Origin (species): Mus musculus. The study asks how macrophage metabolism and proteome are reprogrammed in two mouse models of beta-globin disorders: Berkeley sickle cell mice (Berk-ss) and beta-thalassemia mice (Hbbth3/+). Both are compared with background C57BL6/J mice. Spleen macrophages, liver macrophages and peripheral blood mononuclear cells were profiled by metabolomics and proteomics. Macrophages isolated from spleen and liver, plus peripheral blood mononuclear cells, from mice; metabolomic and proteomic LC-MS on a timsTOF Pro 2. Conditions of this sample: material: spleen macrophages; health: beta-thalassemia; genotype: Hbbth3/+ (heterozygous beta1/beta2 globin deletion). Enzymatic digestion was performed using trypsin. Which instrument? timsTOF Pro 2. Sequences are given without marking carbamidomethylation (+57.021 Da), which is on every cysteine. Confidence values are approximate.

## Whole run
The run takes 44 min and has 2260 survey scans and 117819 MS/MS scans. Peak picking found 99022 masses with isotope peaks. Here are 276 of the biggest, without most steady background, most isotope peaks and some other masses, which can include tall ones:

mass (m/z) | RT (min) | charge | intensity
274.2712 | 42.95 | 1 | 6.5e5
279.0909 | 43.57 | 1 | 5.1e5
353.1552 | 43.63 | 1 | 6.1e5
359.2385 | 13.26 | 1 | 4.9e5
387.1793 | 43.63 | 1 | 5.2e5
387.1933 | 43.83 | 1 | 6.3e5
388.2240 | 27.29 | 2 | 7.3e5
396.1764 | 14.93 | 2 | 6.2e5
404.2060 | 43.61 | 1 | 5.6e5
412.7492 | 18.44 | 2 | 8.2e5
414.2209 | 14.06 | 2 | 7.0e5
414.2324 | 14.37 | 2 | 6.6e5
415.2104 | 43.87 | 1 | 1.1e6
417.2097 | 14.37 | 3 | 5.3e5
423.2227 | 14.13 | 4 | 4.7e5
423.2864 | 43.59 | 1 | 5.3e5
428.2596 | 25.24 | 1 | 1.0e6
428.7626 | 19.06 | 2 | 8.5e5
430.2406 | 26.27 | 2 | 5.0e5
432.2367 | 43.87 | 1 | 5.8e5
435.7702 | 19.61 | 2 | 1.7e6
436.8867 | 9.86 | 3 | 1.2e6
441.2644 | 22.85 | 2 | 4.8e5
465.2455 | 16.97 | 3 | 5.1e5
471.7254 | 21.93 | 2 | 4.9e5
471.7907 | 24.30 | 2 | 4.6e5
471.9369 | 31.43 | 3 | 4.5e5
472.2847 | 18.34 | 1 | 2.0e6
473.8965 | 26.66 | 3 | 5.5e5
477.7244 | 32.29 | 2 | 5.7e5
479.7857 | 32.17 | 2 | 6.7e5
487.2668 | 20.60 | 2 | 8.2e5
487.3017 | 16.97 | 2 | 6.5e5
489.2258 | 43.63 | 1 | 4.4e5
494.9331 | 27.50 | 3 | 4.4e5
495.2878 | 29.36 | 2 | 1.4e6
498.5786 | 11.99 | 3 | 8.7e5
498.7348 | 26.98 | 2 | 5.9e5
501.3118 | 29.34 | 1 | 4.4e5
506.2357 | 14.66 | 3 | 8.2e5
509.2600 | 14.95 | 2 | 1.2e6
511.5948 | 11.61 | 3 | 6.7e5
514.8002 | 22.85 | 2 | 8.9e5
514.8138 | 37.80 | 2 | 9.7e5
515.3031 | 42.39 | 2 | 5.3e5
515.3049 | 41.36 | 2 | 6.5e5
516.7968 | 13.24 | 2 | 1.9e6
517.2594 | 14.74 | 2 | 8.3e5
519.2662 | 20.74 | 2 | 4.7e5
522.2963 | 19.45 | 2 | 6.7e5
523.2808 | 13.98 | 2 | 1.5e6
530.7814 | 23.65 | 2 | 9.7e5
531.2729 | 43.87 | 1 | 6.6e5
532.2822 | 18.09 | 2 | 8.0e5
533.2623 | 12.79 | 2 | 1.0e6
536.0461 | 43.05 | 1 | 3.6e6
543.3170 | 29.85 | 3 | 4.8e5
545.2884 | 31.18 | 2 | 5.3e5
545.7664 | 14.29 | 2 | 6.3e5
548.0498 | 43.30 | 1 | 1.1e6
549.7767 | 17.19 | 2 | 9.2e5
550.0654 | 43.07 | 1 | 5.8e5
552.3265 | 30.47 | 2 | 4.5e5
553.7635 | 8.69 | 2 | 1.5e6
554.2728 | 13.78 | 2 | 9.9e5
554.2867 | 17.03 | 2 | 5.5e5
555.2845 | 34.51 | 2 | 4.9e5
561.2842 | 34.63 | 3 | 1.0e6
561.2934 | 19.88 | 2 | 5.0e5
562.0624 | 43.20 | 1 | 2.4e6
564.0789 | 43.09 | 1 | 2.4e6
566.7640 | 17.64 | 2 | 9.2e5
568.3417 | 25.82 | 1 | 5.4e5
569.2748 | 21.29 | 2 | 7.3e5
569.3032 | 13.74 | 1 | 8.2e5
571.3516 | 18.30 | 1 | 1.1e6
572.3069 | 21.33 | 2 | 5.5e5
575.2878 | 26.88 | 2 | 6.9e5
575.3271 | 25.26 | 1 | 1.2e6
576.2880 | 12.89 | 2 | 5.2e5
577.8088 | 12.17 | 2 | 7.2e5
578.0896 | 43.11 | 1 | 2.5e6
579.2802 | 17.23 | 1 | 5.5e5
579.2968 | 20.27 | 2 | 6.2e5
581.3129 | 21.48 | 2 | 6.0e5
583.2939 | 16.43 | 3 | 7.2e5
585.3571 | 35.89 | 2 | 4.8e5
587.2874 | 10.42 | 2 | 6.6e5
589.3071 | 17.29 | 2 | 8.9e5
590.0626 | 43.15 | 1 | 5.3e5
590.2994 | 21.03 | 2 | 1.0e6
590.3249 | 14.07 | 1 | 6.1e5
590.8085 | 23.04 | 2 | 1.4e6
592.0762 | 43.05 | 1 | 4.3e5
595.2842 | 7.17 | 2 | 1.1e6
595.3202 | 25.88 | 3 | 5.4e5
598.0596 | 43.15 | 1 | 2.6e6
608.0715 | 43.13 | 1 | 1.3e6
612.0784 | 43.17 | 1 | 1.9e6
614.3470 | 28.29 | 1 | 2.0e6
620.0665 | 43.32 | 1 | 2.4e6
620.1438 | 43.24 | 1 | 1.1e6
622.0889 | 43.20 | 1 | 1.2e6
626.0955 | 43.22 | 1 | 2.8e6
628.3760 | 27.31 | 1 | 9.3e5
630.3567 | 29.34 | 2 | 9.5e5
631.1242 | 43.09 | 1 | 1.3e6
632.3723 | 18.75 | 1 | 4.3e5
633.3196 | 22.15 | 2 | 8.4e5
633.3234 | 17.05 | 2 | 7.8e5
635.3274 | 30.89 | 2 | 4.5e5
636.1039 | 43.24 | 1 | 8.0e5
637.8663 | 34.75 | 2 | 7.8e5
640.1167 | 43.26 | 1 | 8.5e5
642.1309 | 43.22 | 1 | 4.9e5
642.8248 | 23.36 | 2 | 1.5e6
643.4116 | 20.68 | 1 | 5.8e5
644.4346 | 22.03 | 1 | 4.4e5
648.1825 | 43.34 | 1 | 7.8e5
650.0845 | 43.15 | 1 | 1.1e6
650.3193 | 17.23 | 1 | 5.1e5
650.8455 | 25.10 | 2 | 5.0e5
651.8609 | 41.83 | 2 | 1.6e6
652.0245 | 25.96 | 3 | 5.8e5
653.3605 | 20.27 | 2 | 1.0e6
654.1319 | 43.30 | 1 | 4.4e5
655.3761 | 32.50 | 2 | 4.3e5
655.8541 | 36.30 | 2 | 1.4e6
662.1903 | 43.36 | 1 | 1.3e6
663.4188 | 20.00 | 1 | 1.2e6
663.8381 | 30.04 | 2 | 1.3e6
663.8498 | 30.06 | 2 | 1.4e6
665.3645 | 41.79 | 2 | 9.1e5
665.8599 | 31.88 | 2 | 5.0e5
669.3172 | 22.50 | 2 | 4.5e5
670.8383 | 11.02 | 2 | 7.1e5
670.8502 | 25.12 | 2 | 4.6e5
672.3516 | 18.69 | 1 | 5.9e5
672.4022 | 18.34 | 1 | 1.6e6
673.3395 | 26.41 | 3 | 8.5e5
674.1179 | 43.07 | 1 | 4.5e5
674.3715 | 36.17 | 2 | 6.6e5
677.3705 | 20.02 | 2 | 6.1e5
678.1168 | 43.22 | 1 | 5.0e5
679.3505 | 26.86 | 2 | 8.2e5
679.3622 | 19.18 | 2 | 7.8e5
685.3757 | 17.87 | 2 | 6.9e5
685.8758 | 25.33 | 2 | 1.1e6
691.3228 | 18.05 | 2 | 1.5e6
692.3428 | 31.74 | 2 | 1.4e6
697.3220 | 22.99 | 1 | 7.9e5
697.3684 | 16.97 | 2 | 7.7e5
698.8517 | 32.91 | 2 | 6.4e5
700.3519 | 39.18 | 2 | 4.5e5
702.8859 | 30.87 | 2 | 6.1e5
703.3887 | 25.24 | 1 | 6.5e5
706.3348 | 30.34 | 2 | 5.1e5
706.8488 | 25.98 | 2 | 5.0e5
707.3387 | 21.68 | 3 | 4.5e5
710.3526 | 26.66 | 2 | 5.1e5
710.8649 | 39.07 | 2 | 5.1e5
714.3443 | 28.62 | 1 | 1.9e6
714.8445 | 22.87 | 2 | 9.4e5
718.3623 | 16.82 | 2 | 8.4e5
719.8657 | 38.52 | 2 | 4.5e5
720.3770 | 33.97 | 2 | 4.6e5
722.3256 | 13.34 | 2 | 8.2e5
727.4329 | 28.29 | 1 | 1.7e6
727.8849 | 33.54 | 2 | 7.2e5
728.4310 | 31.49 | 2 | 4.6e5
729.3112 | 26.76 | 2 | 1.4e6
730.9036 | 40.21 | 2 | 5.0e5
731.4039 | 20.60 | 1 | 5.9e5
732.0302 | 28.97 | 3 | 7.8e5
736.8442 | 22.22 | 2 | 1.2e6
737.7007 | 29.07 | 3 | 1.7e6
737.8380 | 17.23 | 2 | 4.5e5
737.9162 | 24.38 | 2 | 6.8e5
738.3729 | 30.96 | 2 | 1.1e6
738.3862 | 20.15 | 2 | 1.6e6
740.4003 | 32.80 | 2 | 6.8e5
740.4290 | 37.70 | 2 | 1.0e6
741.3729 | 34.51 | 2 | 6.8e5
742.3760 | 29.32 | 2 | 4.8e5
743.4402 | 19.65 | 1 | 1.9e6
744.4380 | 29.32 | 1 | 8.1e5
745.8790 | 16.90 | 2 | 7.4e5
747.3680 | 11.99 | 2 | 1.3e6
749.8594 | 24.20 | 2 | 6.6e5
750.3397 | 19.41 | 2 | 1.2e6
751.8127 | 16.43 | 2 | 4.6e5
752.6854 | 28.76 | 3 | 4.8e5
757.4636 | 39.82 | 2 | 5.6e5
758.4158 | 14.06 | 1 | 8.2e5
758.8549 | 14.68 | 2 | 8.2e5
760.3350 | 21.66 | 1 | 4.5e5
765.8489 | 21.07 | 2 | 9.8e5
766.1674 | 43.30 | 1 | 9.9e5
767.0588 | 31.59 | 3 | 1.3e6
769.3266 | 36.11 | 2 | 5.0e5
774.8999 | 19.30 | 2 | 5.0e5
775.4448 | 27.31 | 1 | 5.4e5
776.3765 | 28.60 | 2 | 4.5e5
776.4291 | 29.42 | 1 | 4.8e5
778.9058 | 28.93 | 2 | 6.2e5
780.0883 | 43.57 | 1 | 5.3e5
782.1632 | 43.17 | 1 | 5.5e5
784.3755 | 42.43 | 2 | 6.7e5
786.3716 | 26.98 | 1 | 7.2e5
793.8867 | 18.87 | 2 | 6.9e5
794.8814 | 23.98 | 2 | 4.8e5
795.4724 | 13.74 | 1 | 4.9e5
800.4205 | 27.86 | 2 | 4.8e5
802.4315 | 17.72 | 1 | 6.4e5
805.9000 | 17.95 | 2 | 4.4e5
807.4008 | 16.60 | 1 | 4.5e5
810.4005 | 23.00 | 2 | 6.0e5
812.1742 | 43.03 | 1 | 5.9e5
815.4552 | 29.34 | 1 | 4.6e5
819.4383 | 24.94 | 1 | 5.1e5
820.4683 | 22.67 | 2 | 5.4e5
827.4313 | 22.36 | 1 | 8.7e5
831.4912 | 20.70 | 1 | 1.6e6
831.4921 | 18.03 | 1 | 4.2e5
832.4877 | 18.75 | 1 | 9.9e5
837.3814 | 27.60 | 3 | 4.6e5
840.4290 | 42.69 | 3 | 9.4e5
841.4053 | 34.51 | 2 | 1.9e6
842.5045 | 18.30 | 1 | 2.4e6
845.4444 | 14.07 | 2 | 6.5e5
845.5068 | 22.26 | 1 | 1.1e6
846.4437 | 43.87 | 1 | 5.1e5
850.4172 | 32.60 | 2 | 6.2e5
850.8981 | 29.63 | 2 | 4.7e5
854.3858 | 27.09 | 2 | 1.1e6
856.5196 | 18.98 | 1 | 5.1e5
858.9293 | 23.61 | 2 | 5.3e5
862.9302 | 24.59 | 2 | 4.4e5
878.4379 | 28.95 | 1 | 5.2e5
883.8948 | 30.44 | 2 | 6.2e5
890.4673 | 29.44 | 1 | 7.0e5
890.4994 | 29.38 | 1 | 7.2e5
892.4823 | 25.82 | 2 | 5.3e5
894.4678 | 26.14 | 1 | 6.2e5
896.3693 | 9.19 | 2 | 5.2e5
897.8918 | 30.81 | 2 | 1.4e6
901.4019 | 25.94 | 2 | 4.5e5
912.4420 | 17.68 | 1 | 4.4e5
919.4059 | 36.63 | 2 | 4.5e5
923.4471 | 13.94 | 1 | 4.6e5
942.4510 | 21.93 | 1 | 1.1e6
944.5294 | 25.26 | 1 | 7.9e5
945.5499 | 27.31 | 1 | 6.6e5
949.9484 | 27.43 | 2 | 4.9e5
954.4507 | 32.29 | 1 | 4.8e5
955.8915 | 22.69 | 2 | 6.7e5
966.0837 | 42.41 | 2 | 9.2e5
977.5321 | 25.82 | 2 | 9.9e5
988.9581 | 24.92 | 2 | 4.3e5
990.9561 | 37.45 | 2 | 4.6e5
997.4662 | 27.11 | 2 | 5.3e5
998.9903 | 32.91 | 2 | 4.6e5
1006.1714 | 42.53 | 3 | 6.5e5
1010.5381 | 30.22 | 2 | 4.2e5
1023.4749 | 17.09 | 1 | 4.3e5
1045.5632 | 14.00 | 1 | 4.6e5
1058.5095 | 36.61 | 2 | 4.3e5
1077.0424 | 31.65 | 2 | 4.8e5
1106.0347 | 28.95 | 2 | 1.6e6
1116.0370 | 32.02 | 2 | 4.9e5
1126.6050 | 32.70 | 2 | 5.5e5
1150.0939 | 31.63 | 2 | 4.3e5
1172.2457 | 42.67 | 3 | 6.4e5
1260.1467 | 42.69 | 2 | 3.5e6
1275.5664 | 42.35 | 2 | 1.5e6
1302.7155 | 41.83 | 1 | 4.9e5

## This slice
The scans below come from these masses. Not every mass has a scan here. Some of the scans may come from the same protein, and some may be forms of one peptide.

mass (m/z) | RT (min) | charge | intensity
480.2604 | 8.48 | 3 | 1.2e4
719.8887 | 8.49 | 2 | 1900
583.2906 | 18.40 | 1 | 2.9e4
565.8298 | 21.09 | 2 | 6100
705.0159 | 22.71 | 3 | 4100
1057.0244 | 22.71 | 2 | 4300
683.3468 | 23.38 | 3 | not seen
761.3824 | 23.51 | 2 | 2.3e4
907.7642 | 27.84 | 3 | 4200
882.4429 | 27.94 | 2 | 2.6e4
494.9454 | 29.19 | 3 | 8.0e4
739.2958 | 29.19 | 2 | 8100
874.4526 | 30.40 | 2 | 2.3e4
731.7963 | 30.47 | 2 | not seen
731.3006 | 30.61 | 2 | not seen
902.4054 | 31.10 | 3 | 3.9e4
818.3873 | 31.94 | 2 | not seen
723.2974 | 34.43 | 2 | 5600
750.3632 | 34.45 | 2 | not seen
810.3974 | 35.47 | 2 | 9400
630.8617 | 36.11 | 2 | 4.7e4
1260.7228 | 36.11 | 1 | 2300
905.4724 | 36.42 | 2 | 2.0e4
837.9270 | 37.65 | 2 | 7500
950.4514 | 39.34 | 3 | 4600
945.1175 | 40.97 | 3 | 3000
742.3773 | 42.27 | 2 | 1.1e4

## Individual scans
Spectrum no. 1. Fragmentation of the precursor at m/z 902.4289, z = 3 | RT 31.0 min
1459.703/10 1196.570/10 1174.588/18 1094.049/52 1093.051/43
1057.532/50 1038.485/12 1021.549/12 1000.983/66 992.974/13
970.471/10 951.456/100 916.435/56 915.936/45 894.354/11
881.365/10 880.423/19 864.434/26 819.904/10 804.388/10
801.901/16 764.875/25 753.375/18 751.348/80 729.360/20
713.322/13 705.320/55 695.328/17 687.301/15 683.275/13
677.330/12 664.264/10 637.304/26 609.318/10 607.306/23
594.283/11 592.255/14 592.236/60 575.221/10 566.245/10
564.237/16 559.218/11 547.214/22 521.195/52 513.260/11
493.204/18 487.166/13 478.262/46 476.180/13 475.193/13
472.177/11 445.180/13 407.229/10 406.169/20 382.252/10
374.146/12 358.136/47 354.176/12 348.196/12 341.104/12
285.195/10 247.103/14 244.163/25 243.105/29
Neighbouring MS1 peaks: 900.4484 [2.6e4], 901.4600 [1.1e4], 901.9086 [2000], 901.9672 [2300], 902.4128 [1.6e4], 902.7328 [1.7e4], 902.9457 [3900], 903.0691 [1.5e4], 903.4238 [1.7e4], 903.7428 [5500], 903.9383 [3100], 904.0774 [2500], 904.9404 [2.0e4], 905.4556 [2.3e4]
Fragment assignments: y2 +PK = 244.16, y3 +Y = 407.23, y4 +A = 478.26, y5 +E = 607.31, y9 = 1021.55, y14²⁺ = 729.36, y15²⁺ +A = 764.88, y17²⁺ +CA = 880.42, y18²⁺ +A = 915.94, y19²⁺ +A = 951.46, y20²⁺ +V = 1000.98, y21²⁺ +L = 1057.53, y22²⁺ +A = 1093.05, y23²⁺ +Y = 1174.59, b4 = 358.14, b5 +Y = 521.20, b6 +A = 592.24, b7 +L = 705.32, b8 +V = 804.39, b4-NH3 = 341.10, b7-H2O = 687.30, a5 = 493.20, a6 = 564.24, a7 = 677.33, internal GGQY = 406.17, y18²⁺ M+1 = 916.44
Possible identities:
  DGGQYALVAACAAGGQGHAMIVEAYPK | very strong
From: Trifunctional enzyme subunit beta, mitochondrial (Hadhb, Q99JY0)
Likely co-fragmented peptide: GGGGSFGYSYGGGSGGGFSASSLGGGFGGGSR [z=3] - y7 = 637.30, b8 = 683.28, y9 = 751.35, y10 = 864.43, y14 = 1196.57

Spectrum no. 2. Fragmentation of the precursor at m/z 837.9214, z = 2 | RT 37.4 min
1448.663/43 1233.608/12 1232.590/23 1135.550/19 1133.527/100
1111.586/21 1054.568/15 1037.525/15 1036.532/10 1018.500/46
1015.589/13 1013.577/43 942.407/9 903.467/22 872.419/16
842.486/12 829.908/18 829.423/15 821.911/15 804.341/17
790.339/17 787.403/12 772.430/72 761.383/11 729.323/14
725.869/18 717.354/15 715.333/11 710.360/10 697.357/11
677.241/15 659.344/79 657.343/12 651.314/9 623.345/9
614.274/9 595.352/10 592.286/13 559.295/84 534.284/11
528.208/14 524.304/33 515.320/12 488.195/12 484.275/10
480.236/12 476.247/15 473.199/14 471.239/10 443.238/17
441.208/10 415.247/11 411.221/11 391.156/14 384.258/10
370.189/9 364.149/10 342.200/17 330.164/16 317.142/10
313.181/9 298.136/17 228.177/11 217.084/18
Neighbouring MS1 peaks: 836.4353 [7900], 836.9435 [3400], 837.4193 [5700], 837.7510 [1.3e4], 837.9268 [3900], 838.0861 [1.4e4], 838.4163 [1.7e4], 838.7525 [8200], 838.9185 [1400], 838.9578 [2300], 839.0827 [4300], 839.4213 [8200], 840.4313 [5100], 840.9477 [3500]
Fragment assignments: y6 = 659.34, y7 +L = 772.43, y8 +M = 903.47, y9 +D = 1018.50, y10 +D = 1133.53, y11 +V = 1232.59, y13 +DT = 1448.66, b3 +LLD = 342.20, b6 +TVD = 657.34, y8-H2O²⁺ = 443.24, b5-H2O = 524.30, internal LDT = 330.16
Possible identities:
  LLDTVDDMLANDIAR | very strong
From: EH domain-containing protein 1 (Ehd1, Q9WVK4)

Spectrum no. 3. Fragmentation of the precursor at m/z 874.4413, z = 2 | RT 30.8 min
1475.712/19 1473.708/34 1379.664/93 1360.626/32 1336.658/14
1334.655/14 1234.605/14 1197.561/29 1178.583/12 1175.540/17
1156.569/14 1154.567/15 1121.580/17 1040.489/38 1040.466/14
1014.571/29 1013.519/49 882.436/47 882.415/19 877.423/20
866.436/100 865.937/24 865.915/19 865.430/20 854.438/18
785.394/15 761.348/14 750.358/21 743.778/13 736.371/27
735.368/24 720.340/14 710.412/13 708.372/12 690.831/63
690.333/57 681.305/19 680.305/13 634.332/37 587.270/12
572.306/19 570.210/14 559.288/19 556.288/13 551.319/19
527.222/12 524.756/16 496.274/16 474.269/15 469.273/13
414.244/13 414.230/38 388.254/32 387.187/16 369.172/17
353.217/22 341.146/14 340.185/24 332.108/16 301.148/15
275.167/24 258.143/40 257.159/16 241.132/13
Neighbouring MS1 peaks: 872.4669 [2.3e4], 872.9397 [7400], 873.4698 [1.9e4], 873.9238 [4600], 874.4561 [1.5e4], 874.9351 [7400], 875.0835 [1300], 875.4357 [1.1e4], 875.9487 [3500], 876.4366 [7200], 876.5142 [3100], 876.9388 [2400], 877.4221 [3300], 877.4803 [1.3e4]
Fragment assignments: y2 +QK = 275.17, y3 +L = 388.25, y4 +Y = 551.32, y7 +PSM = 866.44, y8 +F = 1013.52, y11 +TGY = 1334.66, b3 +KGD = 301.15, b4 +I = 414.23, b6 +TG = 572.31, b7 +Y = 735.37, b8 +F = 882.44, b11 +PSM = 1197.56, b12 +Y = 1360.63, b13 +L = 1473.71, y2-H2O = 257.16, y2-NH3 = 258.14, b10-H2O²⁺ = 524.76, a8 = 854.44, prec-H2O²⁺ = 865.43, prec-NH3²⁺ = 865.94, internal GDIT = 387.19, internal PSMYLQ = 720.34
Possible identities:
  KGDITGYFPSMYLQK | very strong
From: Neutrophil cytosol factor 1 (Ncf1, Q09014)

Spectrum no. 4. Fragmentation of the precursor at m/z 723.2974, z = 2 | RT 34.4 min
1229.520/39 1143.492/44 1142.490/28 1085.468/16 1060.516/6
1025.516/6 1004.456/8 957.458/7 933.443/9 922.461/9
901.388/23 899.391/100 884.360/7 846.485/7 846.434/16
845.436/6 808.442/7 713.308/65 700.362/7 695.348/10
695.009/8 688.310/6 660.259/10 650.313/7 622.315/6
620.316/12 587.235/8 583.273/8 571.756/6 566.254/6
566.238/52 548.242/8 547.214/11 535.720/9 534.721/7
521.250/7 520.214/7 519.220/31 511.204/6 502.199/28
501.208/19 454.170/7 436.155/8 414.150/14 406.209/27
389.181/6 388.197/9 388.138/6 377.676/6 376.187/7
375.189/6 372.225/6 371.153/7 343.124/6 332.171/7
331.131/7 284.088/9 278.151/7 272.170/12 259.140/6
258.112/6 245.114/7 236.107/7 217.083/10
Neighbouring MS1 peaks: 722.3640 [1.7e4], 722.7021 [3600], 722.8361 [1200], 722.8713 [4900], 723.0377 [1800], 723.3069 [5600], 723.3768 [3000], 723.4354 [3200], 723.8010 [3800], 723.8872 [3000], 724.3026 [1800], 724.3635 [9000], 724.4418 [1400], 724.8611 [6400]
Fragment assignments: y2 +MK = 278.15, y3 +Q = 406.21, y4 +C = 566.24, y5 +F = 713.31, y6 +W = 899.39, y7 +W = 1085.47, y8 +G = 1142.49, y8²⁺ = 571.76, y9 +S = 1229.52, b2 +SE = 217.08, b5 +SGW = 547.21, y3-NH3 = 389.18, y7-NH3²⁺ = 534.72, b4-H2O = 343.12, a5 = 519.22
Possible identities:
  SESGWWFCQMK | very strong
From: Neutrophil cytosol factor 1 (Ncf1, Q09014)

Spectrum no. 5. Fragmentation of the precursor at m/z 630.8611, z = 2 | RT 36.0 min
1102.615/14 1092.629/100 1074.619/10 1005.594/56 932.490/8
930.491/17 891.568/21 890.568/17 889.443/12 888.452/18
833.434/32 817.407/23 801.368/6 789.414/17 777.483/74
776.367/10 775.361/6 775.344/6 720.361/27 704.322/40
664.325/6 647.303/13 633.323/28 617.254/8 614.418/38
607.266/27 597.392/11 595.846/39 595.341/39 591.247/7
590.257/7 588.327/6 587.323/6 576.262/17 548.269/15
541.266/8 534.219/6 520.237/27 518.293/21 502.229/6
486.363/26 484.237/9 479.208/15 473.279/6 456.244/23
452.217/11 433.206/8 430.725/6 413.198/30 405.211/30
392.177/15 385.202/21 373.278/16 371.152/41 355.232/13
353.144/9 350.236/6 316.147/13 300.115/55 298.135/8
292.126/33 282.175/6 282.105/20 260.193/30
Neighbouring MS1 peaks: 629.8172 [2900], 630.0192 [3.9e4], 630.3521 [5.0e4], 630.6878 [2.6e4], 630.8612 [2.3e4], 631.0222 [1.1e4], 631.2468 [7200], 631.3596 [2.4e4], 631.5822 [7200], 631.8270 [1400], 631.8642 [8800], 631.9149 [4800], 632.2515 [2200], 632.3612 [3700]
Fragment assignments: y2 +LK = 260.19, y3 +I = 373.28, y4 +I = 486.36, y5 +Q = 614.42, y6 +Y = 777.48, y7 +L = 890.57, y8 +D = 1005.59, y9 +S = 1092.63, y10²⁺ +P = 595.34, b4 = 371.15, b5 +L = 484.24, b6 +Y = 647.30, b7 +Q = 775.36, b8 +I = 888.45, y5-NH3 = 597.39, y9-H2O = 1074.62, b4-H2O = 353.14, a5 = 456.24, internal SDL = 316.15, internal QII = 355.23, internal DLY = 392.18, internal LYQ = 405.21, internal SDLY = 479.21, internal LYQI = 518.29, internal DLYQ = 520.24, internal PSDLY = 576.26, internal PSDLYQ = 704.32, y10²⁺ M+1 = 595.85
Possible identities:
  APSDLYQIILK | very strong
From: Calpain-1 catalytic subunit (Capn1, O35350)

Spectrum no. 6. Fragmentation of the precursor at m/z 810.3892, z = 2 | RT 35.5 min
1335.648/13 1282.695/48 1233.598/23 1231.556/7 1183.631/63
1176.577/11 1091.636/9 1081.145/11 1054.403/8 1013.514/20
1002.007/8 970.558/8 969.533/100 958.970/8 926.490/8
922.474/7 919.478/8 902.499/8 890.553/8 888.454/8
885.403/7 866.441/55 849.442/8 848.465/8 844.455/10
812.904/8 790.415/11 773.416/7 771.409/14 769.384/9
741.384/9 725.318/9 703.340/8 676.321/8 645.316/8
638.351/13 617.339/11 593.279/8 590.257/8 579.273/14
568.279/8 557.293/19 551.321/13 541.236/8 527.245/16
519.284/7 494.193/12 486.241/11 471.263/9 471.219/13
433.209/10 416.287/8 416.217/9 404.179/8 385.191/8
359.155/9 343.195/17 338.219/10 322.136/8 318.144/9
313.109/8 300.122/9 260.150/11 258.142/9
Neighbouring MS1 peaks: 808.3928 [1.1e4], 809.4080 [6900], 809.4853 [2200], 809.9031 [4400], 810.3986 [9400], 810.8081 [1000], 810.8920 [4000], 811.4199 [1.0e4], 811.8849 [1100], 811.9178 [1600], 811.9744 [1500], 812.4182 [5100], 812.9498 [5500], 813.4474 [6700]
Compared with scan 3, this peptide measures about 128.10 Da lighter. Recurring here: scan 3's y4, y7 and y8.
Fragment assignments: y4 = 551.32, y6 +SM = 769.38, y7 +P = 866.44, y8 +F = 1013.51, y9 +Y = 1176.58, y10 +G = 1233.60, a3 = 258.14
Possible identities:
  GDITGYFPSMYLQK | strong
From: Neutrophil cytosol factor 1 (Ncf1, Q09014)

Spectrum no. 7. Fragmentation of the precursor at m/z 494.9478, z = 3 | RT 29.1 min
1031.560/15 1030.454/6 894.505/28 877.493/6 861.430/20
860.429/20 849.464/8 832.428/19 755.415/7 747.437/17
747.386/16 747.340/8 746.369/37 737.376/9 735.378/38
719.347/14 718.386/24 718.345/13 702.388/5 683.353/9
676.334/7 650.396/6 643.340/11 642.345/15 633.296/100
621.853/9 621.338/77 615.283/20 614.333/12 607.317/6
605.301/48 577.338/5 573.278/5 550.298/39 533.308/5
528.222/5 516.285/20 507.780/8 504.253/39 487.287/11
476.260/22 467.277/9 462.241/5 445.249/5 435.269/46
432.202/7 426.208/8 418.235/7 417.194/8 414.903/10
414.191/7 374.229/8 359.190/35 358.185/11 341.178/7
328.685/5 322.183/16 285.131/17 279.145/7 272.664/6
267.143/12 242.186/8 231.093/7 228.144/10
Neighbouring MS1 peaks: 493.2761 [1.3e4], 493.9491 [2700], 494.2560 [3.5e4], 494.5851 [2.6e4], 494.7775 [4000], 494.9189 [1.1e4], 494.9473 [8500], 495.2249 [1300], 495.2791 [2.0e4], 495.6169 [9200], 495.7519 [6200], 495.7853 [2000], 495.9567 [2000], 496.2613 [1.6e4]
Fragment assignments: none
Possible identities: none found

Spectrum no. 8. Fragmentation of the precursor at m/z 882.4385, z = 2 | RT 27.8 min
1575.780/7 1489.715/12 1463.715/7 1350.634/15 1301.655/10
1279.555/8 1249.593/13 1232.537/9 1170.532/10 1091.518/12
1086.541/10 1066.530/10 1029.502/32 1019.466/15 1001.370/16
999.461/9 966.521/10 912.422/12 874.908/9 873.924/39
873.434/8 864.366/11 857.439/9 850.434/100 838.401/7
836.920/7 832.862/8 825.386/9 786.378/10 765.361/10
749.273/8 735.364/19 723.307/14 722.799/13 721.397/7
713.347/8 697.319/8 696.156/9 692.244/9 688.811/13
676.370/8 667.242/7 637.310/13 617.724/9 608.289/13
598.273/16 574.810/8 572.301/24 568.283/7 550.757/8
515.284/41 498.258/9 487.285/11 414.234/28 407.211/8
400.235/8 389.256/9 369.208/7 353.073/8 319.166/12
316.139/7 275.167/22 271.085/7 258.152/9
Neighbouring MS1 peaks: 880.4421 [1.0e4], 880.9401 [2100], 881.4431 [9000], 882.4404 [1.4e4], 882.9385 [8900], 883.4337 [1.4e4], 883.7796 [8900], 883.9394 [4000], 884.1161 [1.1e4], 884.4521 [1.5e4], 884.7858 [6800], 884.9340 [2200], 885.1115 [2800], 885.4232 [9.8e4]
Relative to scan 3, the neutral mass is about 15.99 Da heavier. Recurring here: that scan's b4, b6, b7 and y2. Shifted by that mass: that scan's b13 to 1489.72, y8 to 1029.50, y11 to 1350.63.
Fragment assignments: y2 +QK = 275.17, y8 = 1029.50, y10 +GY = 1249.59, y11 +T = 1350.63, y12 +I = 1463.72, b4 = 414.23, b5 +T = 515.28, b6 +G = 572.30, b7 +Y = 735.36, b10 +FPS = 1066.53, b12²⁺ +M(ox)Y = 688.81, b13 +L = 1489.72, b5-NH3 = 498.26, b11-H2O²⁺ = 598.27, a5 = 487.29, prec-CH4SO²⁺ = 850.43, prec-H2O²⁺ = 873.43, prec-NH3²⁺ = 873.92
Possible identities:
  KGDITGYFPSM(ox)YLQK | very strong
From: Neutrophil cytosol factor 1 (Ncf1, Q09014)

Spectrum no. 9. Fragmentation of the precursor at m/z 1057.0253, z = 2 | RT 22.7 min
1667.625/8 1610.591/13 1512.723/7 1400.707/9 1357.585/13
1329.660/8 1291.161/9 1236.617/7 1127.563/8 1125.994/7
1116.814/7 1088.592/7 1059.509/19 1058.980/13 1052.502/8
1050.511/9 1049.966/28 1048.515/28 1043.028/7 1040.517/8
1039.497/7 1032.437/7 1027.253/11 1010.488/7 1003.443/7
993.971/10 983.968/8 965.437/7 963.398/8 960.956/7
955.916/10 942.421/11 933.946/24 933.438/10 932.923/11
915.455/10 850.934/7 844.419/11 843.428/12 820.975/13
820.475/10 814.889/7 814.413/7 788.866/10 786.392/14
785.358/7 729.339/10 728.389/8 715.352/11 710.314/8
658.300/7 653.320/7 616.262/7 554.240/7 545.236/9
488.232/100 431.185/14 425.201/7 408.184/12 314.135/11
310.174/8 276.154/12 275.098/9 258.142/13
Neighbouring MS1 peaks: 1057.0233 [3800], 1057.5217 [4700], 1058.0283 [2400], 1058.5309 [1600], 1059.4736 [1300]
Fragment assignments: y2 +EK = 276.15, y4 +PD = 488.23, y6 +NL = 715.35, y7 +A = 786.39, b7 = 728.39, b8 +D = 843.43, b14 = 1512.72, b18²⁺ = 983.97, y2-H2O = 258.14, prec-NH3²⁺ = 1048.52
Possible identities:
  KAGTQELDDQIQANLPDEK | strong
From: Calpain-1 catalytic subunit (Capn1, O35350)

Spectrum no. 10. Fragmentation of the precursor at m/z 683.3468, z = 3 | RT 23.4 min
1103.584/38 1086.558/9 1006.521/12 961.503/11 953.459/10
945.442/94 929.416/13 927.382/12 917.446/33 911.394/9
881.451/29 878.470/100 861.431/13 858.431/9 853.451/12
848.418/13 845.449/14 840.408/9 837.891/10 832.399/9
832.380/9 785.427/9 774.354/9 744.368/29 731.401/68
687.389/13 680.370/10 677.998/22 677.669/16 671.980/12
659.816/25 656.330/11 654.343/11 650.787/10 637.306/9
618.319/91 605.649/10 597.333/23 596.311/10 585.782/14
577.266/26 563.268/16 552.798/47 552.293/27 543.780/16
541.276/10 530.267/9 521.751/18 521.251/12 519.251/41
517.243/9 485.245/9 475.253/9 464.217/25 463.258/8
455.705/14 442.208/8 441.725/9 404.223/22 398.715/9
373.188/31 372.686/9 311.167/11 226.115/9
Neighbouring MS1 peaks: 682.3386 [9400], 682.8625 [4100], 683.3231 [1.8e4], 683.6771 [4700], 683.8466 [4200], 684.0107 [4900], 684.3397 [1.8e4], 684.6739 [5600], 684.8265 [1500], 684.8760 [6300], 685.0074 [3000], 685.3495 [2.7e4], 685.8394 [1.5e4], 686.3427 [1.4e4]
Fragment assignments: y4 = 404.22, y5 +D = 519.25, y6 +V = 618.32, y7 +I = 731.40, y8 +F = 878.47, y9 +Q = 1006.52, y10 +P = 1103.58, y10²⁺ = 552.29, b5 = 597.33, b6 +M(ox) = 744.37, b6²⁺ = 372.69, b8 +SN = 945.44, b9²⁺ +P = 521.75, b10²⁺ +Q = 585.78, y10-NH3 = 1086.56, y10-NH3²⁺ = 543.78, b6-CH4SO = 680.37, b8-H2O²⁺ = 464.22, b10-NH3²⁺ = 577.27, a8 = 917.45, prec-NH3³⁺ = 677.67, internal PQF = 373.19, internal FIVD = 475.25, prec-NH3³⁺ M+1 = 678.00
Possible identities:
  RPTELM(ox)SNPQFIVDGATR | very strong
From: Calpain-1 catalytic subunit (Capn1, O35350)

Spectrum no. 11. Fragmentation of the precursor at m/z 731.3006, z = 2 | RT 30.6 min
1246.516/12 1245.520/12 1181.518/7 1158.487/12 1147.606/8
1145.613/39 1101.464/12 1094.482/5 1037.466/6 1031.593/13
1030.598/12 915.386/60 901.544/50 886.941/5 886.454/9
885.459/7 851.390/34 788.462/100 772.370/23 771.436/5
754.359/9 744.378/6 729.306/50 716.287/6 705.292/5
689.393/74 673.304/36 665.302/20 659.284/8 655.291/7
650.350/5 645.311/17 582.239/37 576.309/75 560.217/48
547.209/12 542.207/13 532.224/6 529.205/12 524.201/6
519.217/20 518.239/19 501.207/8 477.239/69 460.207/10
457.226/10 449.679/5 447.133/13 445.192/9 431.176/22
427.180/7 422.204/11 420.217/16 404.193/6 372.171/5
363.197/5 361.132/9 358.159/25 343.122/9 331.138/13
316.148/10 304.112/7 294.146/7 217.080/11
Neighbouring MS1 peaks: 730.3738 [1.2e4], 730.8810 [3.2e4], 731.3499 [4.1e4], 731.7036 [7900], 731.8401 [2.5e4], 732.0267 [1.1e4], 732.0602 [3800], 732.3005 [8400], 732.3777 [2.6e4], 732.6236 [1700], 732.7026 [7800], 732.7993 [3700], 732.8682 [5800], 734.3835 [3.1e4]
Relative to scan 4, the neutral mass is about 16.01 Da heavier. Shared peaks include scan 4's b2 and b5. Moved by the same mass: scan 4's y4 to 582.24, y5 to 729.31, y6 to 915.39, y7 to 1101.46, y8 to 1158.49.
Fragment assignments: y2 +M(ox)K = 294.15, y3 +Q = 422.20, y4 +C = 582.24, y5 +F = 729.31, y6 +W = 915.39, y7 +W = 1101.46, y8 +G = 1158.49, y9 +S = 1245.52, b2 +SE = 217.08, b3 +S = 304.11, b4 +G = 361.13, b5 +W = 547.21, y3-H2O = 404.19, y4-CH4SO = 518.24, y5-CH4SO = 665.30, y6-CH4SO = 851.39, y6-NH3²⁺ = 449.68, y7-CH4SO = 1037.47, y8-CH4SO = 1094.48, y9-CH4SO = 1181.52, b4-H2O = 343.12, b5-H2O = 529.21, a5 = 519.22, internal SGW = 331.14, y9 M+1 = 1246.52
Possible identities:
  SESGWWFCQM(ox)K | very strong
From: Neutrophil cytosol factor 1 (Ncf1, Q09014)
Likely co-fragmented peptide: SDIDEIVLVGGSTR [z=2] - b3 = 316.15, y3 = 363.20, y4 = 420.22, b4 = 431.18, y5 = 477.24, b5 = 560.22, y6 = 576.31, b6 = 673.30, y7 = 689.39, b7 = 772.37, y8 = 788.46, b8 = 885.46, y9 = 901.54, y11 = 1145.61

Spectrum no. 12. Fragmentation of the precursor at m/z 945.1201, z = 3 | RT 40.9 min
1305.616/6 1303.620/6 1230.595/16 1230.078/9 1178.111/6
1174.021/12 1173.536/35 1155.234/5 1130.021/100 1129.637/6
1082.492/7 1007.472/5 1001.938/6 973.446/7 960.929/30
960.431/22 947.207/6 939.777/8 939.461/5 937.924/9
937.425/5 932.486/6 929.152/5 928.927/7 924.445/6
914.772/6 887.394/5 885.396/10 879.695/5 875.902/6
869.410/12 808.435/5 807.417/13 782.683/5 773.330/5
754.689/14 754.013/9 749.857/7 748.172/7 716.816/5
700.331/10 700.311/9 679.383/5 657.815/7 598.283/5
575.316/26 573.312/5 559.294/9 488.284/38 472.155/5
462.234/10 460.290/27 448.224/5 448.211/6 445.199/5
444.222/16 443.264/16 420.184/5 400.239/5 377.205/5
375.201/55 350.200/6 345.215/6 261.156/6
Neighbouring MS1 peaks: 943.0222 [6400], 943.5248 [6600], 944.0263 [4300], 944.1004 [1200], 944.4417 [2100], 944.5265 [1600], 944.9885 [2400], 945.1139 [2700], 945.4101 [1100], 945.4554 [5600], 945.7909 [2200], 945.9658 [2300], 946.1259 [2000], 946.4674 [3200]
Fragment assignments: y4 = 448.21, y7 +MGH = 773.33, y18²⁺ = 960.43, y21²⁺ +PEL = 1130.02, y22²⁺ +S = 1173.54, y23²⁺ +L = 1230.08, y24²⁺ +F = 1303.62, y24³⁺ = 869.41, b3 +LNF = 375.20, b4 +L = 488.28, b5 +S = 575.32, a4 = 460.29, internal NFLS = 462.23, y18²⁺ M+1 = 960.93
Possible identities:
  LNFLSPELPAVAEFSTNETMGHSADR | strong
From: Trifunctional enzyme subunit beta, mitochondrial (Hadhb, Q99JY0)

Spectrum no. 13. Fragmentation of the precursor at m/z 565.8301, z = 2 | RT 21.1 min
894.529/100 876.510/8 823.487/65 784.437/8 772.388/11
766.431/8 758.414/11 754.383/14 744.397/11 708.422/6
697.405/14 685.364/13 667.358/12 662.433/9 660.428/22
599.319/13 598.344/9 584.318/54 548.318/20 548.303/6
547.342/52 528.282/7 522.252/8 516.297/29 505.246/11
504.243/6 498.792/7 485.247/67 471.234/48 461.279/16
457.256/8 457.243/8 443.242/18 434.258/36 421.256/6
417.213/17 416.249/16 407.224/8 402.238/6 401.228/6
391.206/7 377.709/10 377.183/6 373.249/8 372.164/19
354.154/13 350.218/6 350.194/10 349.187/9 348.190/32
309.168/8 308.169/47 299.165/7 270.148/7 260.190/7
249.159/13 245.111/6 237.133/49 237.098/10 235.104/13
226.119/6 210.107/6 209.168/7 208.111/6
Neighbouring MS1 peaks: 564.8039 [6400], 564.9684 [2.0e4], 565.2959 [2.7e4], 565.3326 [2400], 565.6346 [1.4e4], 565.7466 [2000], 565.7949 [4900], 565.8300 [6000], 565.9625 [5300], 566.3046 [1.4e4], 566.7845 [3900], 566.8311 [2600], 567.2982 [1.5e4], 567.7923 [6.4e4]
Fragment assignments: y4 = 434.26, y5 +I = 547.34, y6 +I = 660.43, y7 +Y = 823.49, y8 +A = 894.53, y9²⁺ +H = 516.30, b2 +VH = 237.13, b3 +A = 308.17, b4 +Y = 471.23, b5 +I = 584.32, b6 +I = 697.41, b7 +S = 784.44, y4-H2O = 416.25, y8-H2O = 876.51, b7-H2O = 766.43, a4 = 443.24, internal AYI = 348.19, internal HAY = 372.16, internal HAYI = 485.25
Possible identities:
  VHAYIISSLK | very strong
From: EH domain-containing protein 1 (Ehd1, Q9WVK4) (or a close relative)

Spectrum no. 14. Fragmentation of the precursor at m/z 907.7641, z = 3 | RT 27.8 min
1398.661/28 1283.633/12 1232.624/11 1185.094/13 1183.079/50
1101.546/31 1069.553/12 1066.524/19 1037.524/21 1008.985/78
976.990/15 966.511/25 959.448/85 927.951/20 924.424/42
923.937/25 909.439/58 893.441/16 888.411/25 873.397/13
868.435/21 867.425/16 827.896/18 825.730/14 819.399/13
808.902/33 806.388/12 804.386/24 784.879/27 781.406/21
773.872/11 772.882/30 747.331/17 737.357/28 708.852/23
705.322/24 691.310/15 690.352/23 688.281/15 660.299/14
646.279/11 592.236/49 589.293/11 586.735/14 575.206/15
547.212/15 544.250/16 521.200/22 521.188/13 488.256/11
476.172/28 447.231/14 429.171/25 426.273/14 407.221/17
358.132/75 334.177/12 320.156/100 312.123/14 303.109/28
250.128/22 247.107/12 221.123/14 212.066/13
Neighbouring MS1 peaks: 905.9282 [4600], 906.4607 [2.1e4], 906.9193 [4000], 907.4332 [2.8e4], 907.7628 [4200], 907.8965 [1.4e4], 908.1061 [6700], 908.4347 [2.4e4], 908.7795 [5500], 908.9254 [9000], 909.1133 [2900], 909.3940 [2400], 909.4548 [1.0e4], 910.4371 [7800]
Against scan 1, this peptide measures about 16.01 Da heavier. The peaks in common include that scan's b4, b5, b6, b7 and b8. Shifted by that mass, divided by the ion's charge: that scan's y14²⁺ to 737.36, y15²⁺ to 772.88, y17²⁺ to 888.41, y18²⁺ to 923.94, y19²⁺ to 959.45.
Fragment assignments: y8 = 966.51, y9 +A = 1037.52, y13²⁺ = 708.85, y14²⁺ +G = 737.36, y15²⁺ +A = 772.88, y17²⁺ +CA = 888.41, y18²⁺ +A = 923.94, y19²⁺ +A = 959.45, y20²⁺ +V = 1008.99, b4 = 358.13, b5 +Y = 521.20, b6 +A = 592.24, b7 +L = 705.32, b8 +V = 804.39, y5-H2O = 589.29, y13-H2O = 1398.66, y20-CH4SO²⁺ = 976.99, b3-H2O = 212.07, b6-NH3 = 575.21, b7-NH3 = 688.28, internal AAC = 303.11
Possible identities:
  DGGQYALVAACAAGGQGHAM(ox)IVEAYPK | strong
From: Trifunctional enzyme subunit beta, mitochondrial (Hadhb, Q99JY0)

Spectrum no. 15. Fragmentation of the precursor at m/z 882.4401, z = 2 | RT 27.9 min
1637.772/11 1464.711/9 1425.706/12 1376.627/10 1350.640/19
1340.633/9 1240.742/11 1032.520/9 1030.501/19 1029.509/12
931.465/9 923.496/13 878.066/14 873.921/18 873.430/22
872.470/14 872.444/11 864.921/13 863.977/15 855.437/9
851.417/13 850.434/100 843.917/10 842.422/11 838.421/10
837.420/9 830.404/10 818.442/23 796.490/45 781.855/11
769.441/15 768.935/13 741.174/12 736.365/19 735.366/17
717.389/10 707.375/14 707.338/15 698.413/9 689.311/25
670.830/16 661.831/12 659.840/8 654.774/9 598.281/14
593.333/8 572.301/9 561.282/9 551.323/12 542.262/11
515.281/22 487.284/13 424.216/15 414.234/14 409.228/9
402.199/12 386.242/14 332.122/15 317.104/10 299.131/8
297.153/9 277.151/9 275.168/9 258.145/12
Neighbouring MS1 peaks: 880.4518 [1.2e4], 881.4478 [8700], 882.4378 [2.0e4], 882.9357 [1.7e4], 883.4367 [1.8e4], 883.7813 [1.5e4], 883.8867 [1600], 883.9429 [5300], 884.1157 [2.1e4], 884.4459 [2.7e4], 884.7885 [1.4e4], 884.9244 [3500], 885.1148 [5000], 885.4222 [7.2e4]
Same precursor as scan 8 and at about the same time. The peaks in common include that scan's b4, b5, b6, b7, y2, y8 and y11.
Fragment assignments: y2 +QK = 275.17, y4 +YL = 551.32, y8 = 1029.51, y11 +TGY = 1350.64, b4 = 414.23, b5 +T = 515.28, b6 +G = 572.30, b7 +Y = 735.37, b12 = 1376.63, y2-NH3 = 258.15, y7-CH4SO = 818.44, b11-H2O²⁺ = 598.28, b13-CH4SO = 1425.71, a4 = 386.24, a5 = 487.28, a7 = 707.38, prec-CH4SO²⁺ = 850.43, prec-H2O²⁺ = 873.43, prec-NH3²⁺ = 873.92
Possible identities:
  KGDITGYFPSM(ox)YLQK | very strong
From: Neutrophil cytosol factor 1 (Ncf1, Q09014)

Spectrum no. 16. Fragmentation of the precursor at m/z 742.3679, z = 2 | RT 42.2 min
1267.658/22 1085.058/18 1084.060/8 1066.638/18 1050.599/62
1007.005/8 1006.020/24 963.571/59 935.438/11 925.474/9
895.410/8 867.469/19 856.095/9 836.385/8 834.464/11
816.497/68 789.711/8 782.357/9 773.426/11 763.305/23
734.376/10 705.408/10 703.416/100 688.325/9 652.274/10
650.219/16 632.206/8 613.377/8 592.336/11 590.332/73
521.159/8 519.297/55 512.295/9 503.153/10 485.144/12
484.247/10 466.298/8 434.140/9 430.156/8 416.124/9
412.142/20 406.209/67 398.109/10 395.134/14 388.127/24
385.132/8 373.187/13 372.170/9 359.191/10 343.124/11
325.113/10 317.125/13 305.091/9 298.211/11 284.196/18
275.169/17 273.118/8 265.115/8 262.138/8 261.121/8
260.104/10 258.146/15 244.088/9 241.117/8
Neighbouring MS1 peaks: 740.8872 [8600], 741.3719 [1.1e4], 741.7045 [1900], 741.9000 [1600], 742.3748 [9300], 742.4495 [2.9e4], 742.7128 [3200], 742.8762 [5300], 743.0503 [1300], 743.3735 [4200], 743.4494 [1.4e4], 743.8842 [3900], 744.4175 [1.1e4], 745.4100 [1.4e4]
Fragment assignments: y2 +QK = 275.17, y3 +M = 406.21, y4 +L = 519.30, y5 +A = 590.33, y6 +L = 703.42, y7 +L = 816.50, y8 +F = 963.57, y9 +S = 1050.60, y11 +GC = 1267.66, b4 = 434.14, b5 +S = 521.16, y2-NH3 = 258.15, b4-H2O = 416.12, b5-H2O = 503.15, b6-H2O = 650.22, b7-H2O = 763.31, internal MQ = 260.10, internal LLA = 298.21, internal SGC = 305.09, internal LMQ = 373.19
Possible identities:
  ESGCSFLLALMQK | very strong
From: Calpain-1 catalytic subunit (Capn1, O35350)

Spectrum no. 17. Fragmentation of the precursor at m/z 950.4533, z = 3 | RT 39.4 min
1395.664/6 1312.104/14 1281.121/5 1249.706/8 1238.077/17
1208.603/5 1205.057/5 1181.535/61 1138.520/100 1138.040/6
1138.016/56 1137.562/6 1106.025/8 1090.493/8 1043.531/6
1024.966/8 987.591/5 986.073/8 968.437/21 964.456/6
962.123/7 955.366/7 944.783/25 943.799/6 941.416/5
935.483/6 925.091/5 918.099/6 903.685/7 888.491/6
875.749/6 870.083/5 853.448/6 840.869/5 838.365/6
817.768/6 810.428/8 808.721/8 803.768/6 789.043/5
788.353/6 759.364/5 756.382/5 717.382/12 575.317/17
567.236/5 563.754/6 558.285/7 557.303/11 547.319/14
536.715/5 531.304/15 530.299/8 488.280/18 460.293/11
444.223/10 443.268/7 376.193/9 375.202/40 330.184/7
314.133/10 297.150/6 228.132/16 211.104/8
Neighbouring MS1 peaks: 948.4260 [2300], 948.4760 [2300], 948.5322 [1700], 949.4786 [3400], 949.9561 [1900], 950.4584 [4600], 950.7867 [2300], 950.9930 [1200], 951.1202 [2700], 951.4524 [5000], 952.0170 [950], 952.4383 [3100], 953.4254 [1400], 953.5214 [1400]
Against scan 12, this peptide measures about 16.00 Da heavier. Recurring here: that scan's b3, b4 and b5. Shifted by that mass, divided by the ion's charge: that scan's y18²⁺ to 968.44, y21²⁺ to 1138.02, y22²⁺ to 1181.54, y23²⁺ to 1238.08.
Fragment assignments: y10²⁺ = 567.24, y18²⁺ = 968.44, y19²⁺ +L = 1024.97, y21²⁺ +PE = 1138.02, y22²⁺ +S = 1181.54, y23²⁺ +L = 1238.08, b2 +LN = 228.13, b3 +F = 375.20, b4 +L = 488.28, b5 +S = 575.32, b2-NH3 = 211.10, b5-H2O = 557.30, b5-NH3 = 558.29, a4 = 460.29, a5 = 547.32, prec-NH3³⁺ = 944.78, internal SPE = 314.13, y21²⁺ M+1 = 1138.52
Possible identities:
  LNFLSPELPAVAEFSTNETM(ox)GHSADR | strong
From: Trifunctional enzyme subunit beta, mitochondrial (Hadhb, Q99JY0)

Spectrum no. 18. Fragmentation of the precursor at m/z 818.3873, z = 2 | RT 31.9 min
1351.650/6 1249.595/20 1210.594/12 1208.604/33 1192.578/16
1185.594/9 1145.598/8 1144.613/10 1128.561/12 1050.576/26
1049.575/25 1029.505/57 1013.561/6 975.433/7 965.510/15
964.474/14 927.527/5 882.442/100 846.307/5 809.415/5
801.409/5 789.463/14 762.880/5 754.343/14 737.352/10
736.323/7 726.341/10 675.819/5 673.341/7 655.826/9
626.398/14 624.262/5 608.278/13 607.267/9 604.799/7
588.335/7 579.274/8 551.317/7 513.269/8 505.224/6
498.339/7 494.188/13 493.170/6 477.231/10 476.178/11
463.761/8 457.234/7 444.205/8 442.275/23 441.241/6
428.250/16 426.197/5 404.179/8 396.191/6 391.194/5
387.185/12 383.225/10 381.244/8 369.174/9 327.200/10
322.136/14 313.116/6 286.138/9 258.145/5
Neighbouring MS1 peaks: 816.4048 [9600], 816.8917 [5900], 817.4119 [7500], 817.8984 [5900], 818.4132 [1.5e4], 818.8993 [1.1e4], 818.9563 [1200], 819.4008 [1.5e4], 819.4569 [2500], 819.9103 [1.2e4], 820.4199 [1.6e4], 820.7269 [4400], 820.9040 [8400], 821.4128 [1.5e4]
Relative to scan 6, this peptide measures about 16.00 Da heavier. The peaks in common include that scan's y4. Moved by the same mass: that scan's y7 to 882.44, y8 to 1029.51, y9 to 1192.58, y10 to 1249.60.
Fragment assignments: y4 = 551.32, y7 +PSM(ox) = 882.44, y8 +F = 1029.51, y9 +Y = 1192.58, y10 +G = 1249.60, y11²⁺ +T = 675.82, b3 +GDI = 286.14, b4 +T = 387.19, b5 +G = 444.21, b6 +Y = 607.27, b7 +F = 754.34, y8-CH4SO = 965.51, y9-CH4SO = 1128.56, y10-CH4SO = 1185.59, b4-H2O = 369.17, b5-H2O = 426.20, b7-H2O = 736.32, a3 = 258.15, a6 = 579.27, a7 = 726.34, internal TGY = 322.14
Possible identities:
  GDITGYFPSM(ox)YLQK | strong
From: Neutrophil cytosol factor 1 (Ncf1, Q09014)
Likely co-fragmented peptide: IVNTPFQVLM(ox)NSEK [z=2] - b3 = 327.20, b4 = 428.25, y4 = 477.23, y5 = 624.26, y6 = 737.35, y8 = 964.47

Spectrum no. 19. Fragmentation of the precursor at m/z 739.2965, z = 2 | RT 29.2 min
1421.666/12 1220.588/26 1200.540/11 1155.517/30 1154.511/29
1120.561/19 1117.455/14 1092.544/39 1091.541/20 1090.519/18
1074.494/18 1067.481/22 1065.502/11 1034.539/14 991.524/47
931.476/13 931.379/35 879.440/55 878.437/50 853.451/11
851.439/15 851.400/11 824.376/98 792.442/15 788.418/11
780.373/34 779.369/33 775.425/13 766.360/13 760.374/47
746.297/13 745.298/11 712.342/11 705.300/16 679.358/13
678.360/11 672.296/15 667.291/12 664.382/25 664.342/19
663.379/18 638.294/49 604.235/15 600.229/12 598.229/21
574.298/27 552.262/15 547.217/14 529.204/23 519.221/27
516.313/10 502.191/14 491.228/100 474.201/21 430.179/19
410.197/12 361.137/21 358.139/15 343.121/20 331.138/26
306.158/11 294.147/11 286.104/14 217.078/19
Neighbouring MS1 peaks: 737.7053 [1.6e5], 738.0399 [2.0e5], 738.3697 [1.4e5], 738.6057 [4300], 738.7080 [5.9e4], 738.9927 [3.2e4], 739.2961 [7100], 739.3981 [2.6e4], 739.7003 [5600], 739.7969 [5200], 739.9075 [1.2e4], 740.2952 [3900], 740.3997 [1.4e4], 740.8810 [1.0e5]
Fragment assignments: y4 = 598.23, y5 +F = 745.30, y6 +W = 931.38, y7 +W = 1117.46, b2 +SE = 217.08, b4 +SG = 361.14, b5 +W = 547.22, b3-H2O = 286.10, b4-H2O = 343.12, b5-H2O = 529.20, a5 = 519.22
Possible identities:
  SESGWWFCQM(diox)K | weak
From: Neutrophil cytosol factor 1 (Ncf1, Q09014), if the peptide is right

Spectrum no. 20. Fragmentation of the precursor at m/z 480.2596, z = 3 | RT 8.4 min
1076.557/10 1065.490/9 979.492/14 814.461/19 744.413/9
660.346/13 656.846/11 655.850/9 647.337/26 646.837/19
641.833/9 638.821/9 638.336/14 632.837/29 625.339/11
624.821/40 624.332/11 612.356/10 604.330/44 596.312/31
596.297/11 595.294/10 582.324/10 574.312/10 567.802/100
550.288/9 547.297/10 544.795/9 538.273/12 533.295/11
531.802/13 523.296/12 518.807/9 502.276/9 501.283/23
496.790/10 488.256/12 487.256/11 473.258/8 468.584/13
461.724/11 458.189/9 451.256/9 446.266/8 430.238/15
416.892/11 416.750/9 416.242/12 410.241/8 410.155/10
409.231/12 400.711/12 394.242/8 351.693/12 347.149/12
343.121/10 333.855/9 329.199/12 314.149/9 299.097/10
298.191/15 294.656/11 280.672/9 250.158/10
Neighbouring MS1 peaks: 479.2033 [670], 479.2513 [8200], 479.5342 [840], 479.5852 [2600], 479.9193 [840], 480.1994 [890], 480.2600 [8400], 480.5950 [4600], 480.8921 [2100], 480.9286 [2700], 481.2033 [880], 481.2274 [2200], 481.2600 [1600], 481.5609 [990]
Fragment assignments: y13²⁺ = 641.83, b11²⁺ = 567.80, b12²⁺ +G = 596.31, b13²⁺ +T = 646.84, y8-H2O²⁺ = 400.71, y13-H2O²⁺ = 632.84, b6-NH3 = 604.33, b8-NH3 = 814.46, b9-NH3²⁺ = 451.26, b10-H2O²⁺ = 501.28, b13-NH3²⁺ = 638.34, b13²⁺ M+1 = 647.34
Possible identities:
  RPGRPGPLSTDGTK | strong
From: Neutrophil cytosol factor 1 (Ncf1, Q09014)

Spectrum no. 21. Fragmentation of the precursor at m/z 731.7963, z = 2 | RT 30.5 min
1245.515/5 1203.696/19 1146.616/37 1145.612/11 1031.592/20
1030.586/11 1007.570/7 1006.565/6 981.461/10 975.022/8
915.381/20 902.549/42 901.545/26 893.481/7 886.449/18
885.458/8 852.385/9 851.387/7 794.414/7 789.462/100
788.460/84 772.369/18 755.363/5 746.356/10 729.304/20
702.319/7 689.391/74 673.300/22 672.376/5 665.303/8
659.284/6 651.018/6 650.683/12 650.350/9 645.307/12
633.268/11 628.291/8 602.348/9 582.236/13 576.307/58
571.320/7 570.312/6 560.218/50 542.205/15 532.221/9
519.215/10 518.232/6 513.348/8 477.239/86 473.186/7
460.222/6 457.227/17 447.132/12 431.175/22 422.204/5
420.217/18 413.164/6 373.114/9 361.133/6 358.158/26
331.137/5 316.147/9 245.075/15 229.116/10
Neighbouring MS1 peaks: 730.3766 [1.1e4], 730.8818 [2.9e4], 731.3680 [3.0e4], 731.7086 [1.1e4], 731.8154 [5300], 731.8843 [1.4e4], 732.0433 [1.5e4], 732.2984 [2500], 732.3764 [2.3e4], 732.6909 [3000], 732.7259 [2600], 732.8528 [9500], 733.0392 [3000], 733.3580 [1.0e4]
Fragment assignments: y3 +QM(ox)K = 422.20, y4 +C = 582.24, y5 +F = 729.30, y6 +W = 915.38, y9 +SGW = 1245.52, b4 = 361.13, y5-CH4SO = 665.30, y6-CH4SO = 851.39, y6-CH4SO M+1 = 852.39
Possible identities:
  SESGWWFCQM(ox)K at M+1 | strong
From: Neutrophil cytosol factor 1 (Ncf1, Q09014)

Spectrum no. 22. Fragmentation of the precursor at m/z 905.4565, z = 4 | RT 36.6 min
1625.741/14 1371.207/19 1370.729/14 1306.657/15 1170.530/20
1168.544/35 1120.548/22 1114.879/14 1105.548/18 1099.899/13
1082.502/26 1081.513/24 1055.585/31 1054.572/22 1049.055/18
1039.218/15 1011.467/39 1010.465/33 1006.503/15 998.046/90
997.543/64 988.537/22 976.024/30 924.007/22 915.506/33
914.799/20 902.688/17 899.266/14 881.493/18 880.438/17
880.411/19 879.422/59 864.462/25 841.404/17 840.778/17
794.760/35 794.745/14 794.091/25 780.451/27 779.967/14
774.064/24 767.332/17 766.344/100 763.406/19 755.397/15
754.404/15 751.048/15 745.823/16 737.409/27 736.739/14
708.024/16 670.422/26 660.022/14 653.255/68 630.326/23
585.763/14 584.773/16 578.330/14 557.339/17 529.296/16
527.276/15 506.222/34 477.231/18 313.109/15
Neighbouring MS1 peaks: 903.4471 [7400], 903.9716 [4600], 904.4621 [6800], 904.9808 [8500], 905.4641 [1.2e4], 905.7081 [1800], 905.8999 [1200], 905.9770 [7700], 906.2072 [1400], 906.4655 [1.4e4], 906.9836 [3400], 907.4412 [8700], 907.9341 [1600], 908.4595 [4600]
Fragment assignments: y4 = 506.22, y5 +M(ox) = 653.26, y6 +I = 766.34, y7 +L = 879.42, y8 +M = 1010.47, y9 +A = 1081.51, y10 +S = 1168.54, y10²⁺ = 584.77, y15 = 1625.74, b5 = 557.34, b6 +I = 670.42, b15²⁺ = 779.97, b18²⁺ +NSS = 924.01, b19²⁺ +F = 997.54, b21³⁺ +LT = 736.74, b23³⁺ +DG = 794.09, b27²⁺ = 1370.73, b18-NH3²⁺ = 915.51, b19-H2O²⁺ = 988.54, b19²⁺ M+1 = 998.05, y8 M+1 = 1011.47
Possible identities:
  LKPAFIKPYGTVTAANSSFLTDGASAMLIM(ox)SEDR | strong
From: Trifunctional enzyme subunit beta, mitochondrial (Hadhb, Q99JY0)

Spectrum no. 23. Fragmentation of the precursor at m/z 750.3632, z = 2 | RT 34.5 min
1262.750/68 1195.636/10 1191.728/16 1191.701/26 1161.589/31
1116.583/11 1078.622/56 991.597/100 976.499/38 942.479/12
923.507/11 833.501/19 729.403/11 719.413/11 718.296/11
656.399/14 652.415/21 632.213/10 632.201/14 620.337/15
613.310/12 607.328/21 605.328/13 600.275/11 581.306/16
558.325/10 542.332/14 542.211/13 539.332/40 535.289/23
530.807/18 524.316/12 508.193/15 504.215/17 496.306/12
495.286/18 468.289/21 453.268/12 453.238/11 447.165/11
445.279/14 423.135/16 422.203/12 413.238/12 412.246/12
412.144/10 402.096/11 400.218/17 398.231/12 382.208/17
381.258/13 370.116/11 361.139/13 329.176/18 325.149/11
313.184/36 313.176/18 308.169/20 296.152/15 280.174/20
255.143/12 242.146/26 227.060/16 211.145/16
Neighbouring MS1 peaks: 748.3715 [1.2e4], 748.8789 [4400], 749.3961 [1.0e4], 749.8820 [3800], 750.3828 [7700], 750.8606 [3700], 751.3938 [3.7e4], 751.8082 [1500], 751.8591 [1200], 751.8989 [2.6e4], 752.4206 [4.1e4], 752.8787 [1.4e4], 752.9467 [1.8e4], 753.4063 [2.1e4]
Compared with scan 16, this peptide measures about 15.99 Da heavier. Moved by the same mass: that scan's y3 to 422.20, y4 to 535.29, y6 to 719.41.
Fragment assignments: y3 +M(ox)QK = 422.20, y4 +L = 535.29, y6 +LA = 719.41, y5-CH4SO = 542.33
Possible identities:
  ESGCSFLLALM(ox)QK | strong
From: Calpain-1 catalytic subunit (Capn1, O35350)

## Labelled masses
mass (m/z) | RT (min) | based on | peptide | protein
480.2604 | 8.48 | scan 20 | RPGRPGPLSTDGTK | Ncf1
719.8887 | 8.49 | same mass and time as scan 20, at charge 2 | RPGRPGPLSTDGTK | Ncf1
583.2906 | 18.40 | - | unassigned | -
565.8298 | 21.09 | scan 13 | VHAYIISSLK | Ehd1 (or a close relative)
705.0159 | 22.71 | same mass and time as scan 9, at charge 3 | KAGTQELDDQIQANLPDEK | Capn1
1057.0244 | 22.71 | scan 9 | KAGTQELDDQIQANLPDEK | Capn1
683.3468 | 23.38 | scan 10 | RPTELM(ox)SNPQFIVDGATR | Capn1
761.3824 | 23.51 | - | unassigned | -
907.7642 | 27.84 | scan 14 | DGGQYALVAACAAGGQGHAM(ox)IVEAYPK | Hadhb
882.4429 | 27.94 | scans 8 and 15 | KGDITGYFPSM(ox)YLQK | Ncf1
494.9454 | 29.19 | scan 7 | unassigned | -
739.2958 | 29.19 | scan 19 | SESGWWFCQM(diox)K (only a guess) | Ncf1, if the peptide is right
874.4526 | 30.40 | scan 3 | KGDITGYFPSMYLQK | Ncf1
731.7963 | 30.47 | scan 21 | SESGWWFCQM(ox)K at M+1 | Ncf1
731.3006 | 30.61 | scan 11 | SESGWWFCQM(ox)K | Ncf1
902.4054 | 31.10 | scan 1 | DGGQYALVAACAAGGQGHAMIVEAYPK | Hadhb
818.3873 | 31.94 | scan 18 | GDITGYFPSM(ox)YLQK | Ncf1
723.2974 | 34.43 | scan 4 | SESGWWFCQMK | Ncf1
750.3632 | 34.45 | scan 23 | ESGCSFLLALM(ox)QK | Capn1
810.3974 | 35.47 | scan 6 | GDITGYFPSMYLQK | Ncf1
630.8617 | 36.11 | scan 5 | APSDLYQIILK | Capn1
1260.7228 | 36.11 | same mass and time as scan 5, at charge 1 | APSDLYQIILK | Capn1
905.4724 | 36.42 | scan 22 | LKPAFIKPYGTVTAANSSFLTDGASAMLIM(ox)SEDR | Hadhb
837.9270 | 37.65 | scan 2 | LLDTVDDMLANDIAR | Ehd1
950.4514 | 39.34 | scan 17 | LNFLSPELPAVAEFSTNETM(ox)GHSADR | Hadhb
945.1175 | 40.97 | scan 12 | LNFLSPELPAVAEFSTNETMGHSADR | Hadhb
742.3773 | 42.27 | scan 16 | ESGCSFLLALMQK | Capn1

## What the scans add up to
- Scans 1, 12, 14, 17 and 22: 3 peptides of Trifunctional enzyme subunit beta, mitochondrial (Hadhb, Q99JY0). These scans cover residues 205-230, 293-326 and 449-475 of its 475 residues.
- Scans 2 and 13: 2 peptides of EH domain-containing protein 1 (Ehd1, Q9WVK4). These scans cover residues 306-315 and 378-392 of its 534 residues. 1 of the peptides could also come from a close relative.
- Scans 3, 4, 6, 8, 11, 15, 18, 20 and 21: 4 peptides of Neutrophil cytosol factor 1 (Ncf1, Q09014). These scans cover residues 189-199, 268-282 and 338-351 of its 390 residues. Scan 19 may belong here too.
- Scans 5, 9, 10, 16 and 23: 4 peptides of Calpain-1 catalytic subunit (Capn1, O35350). These scans cover residues 87-104, 230-240, 414-426 and 517-535 of its 713 residues.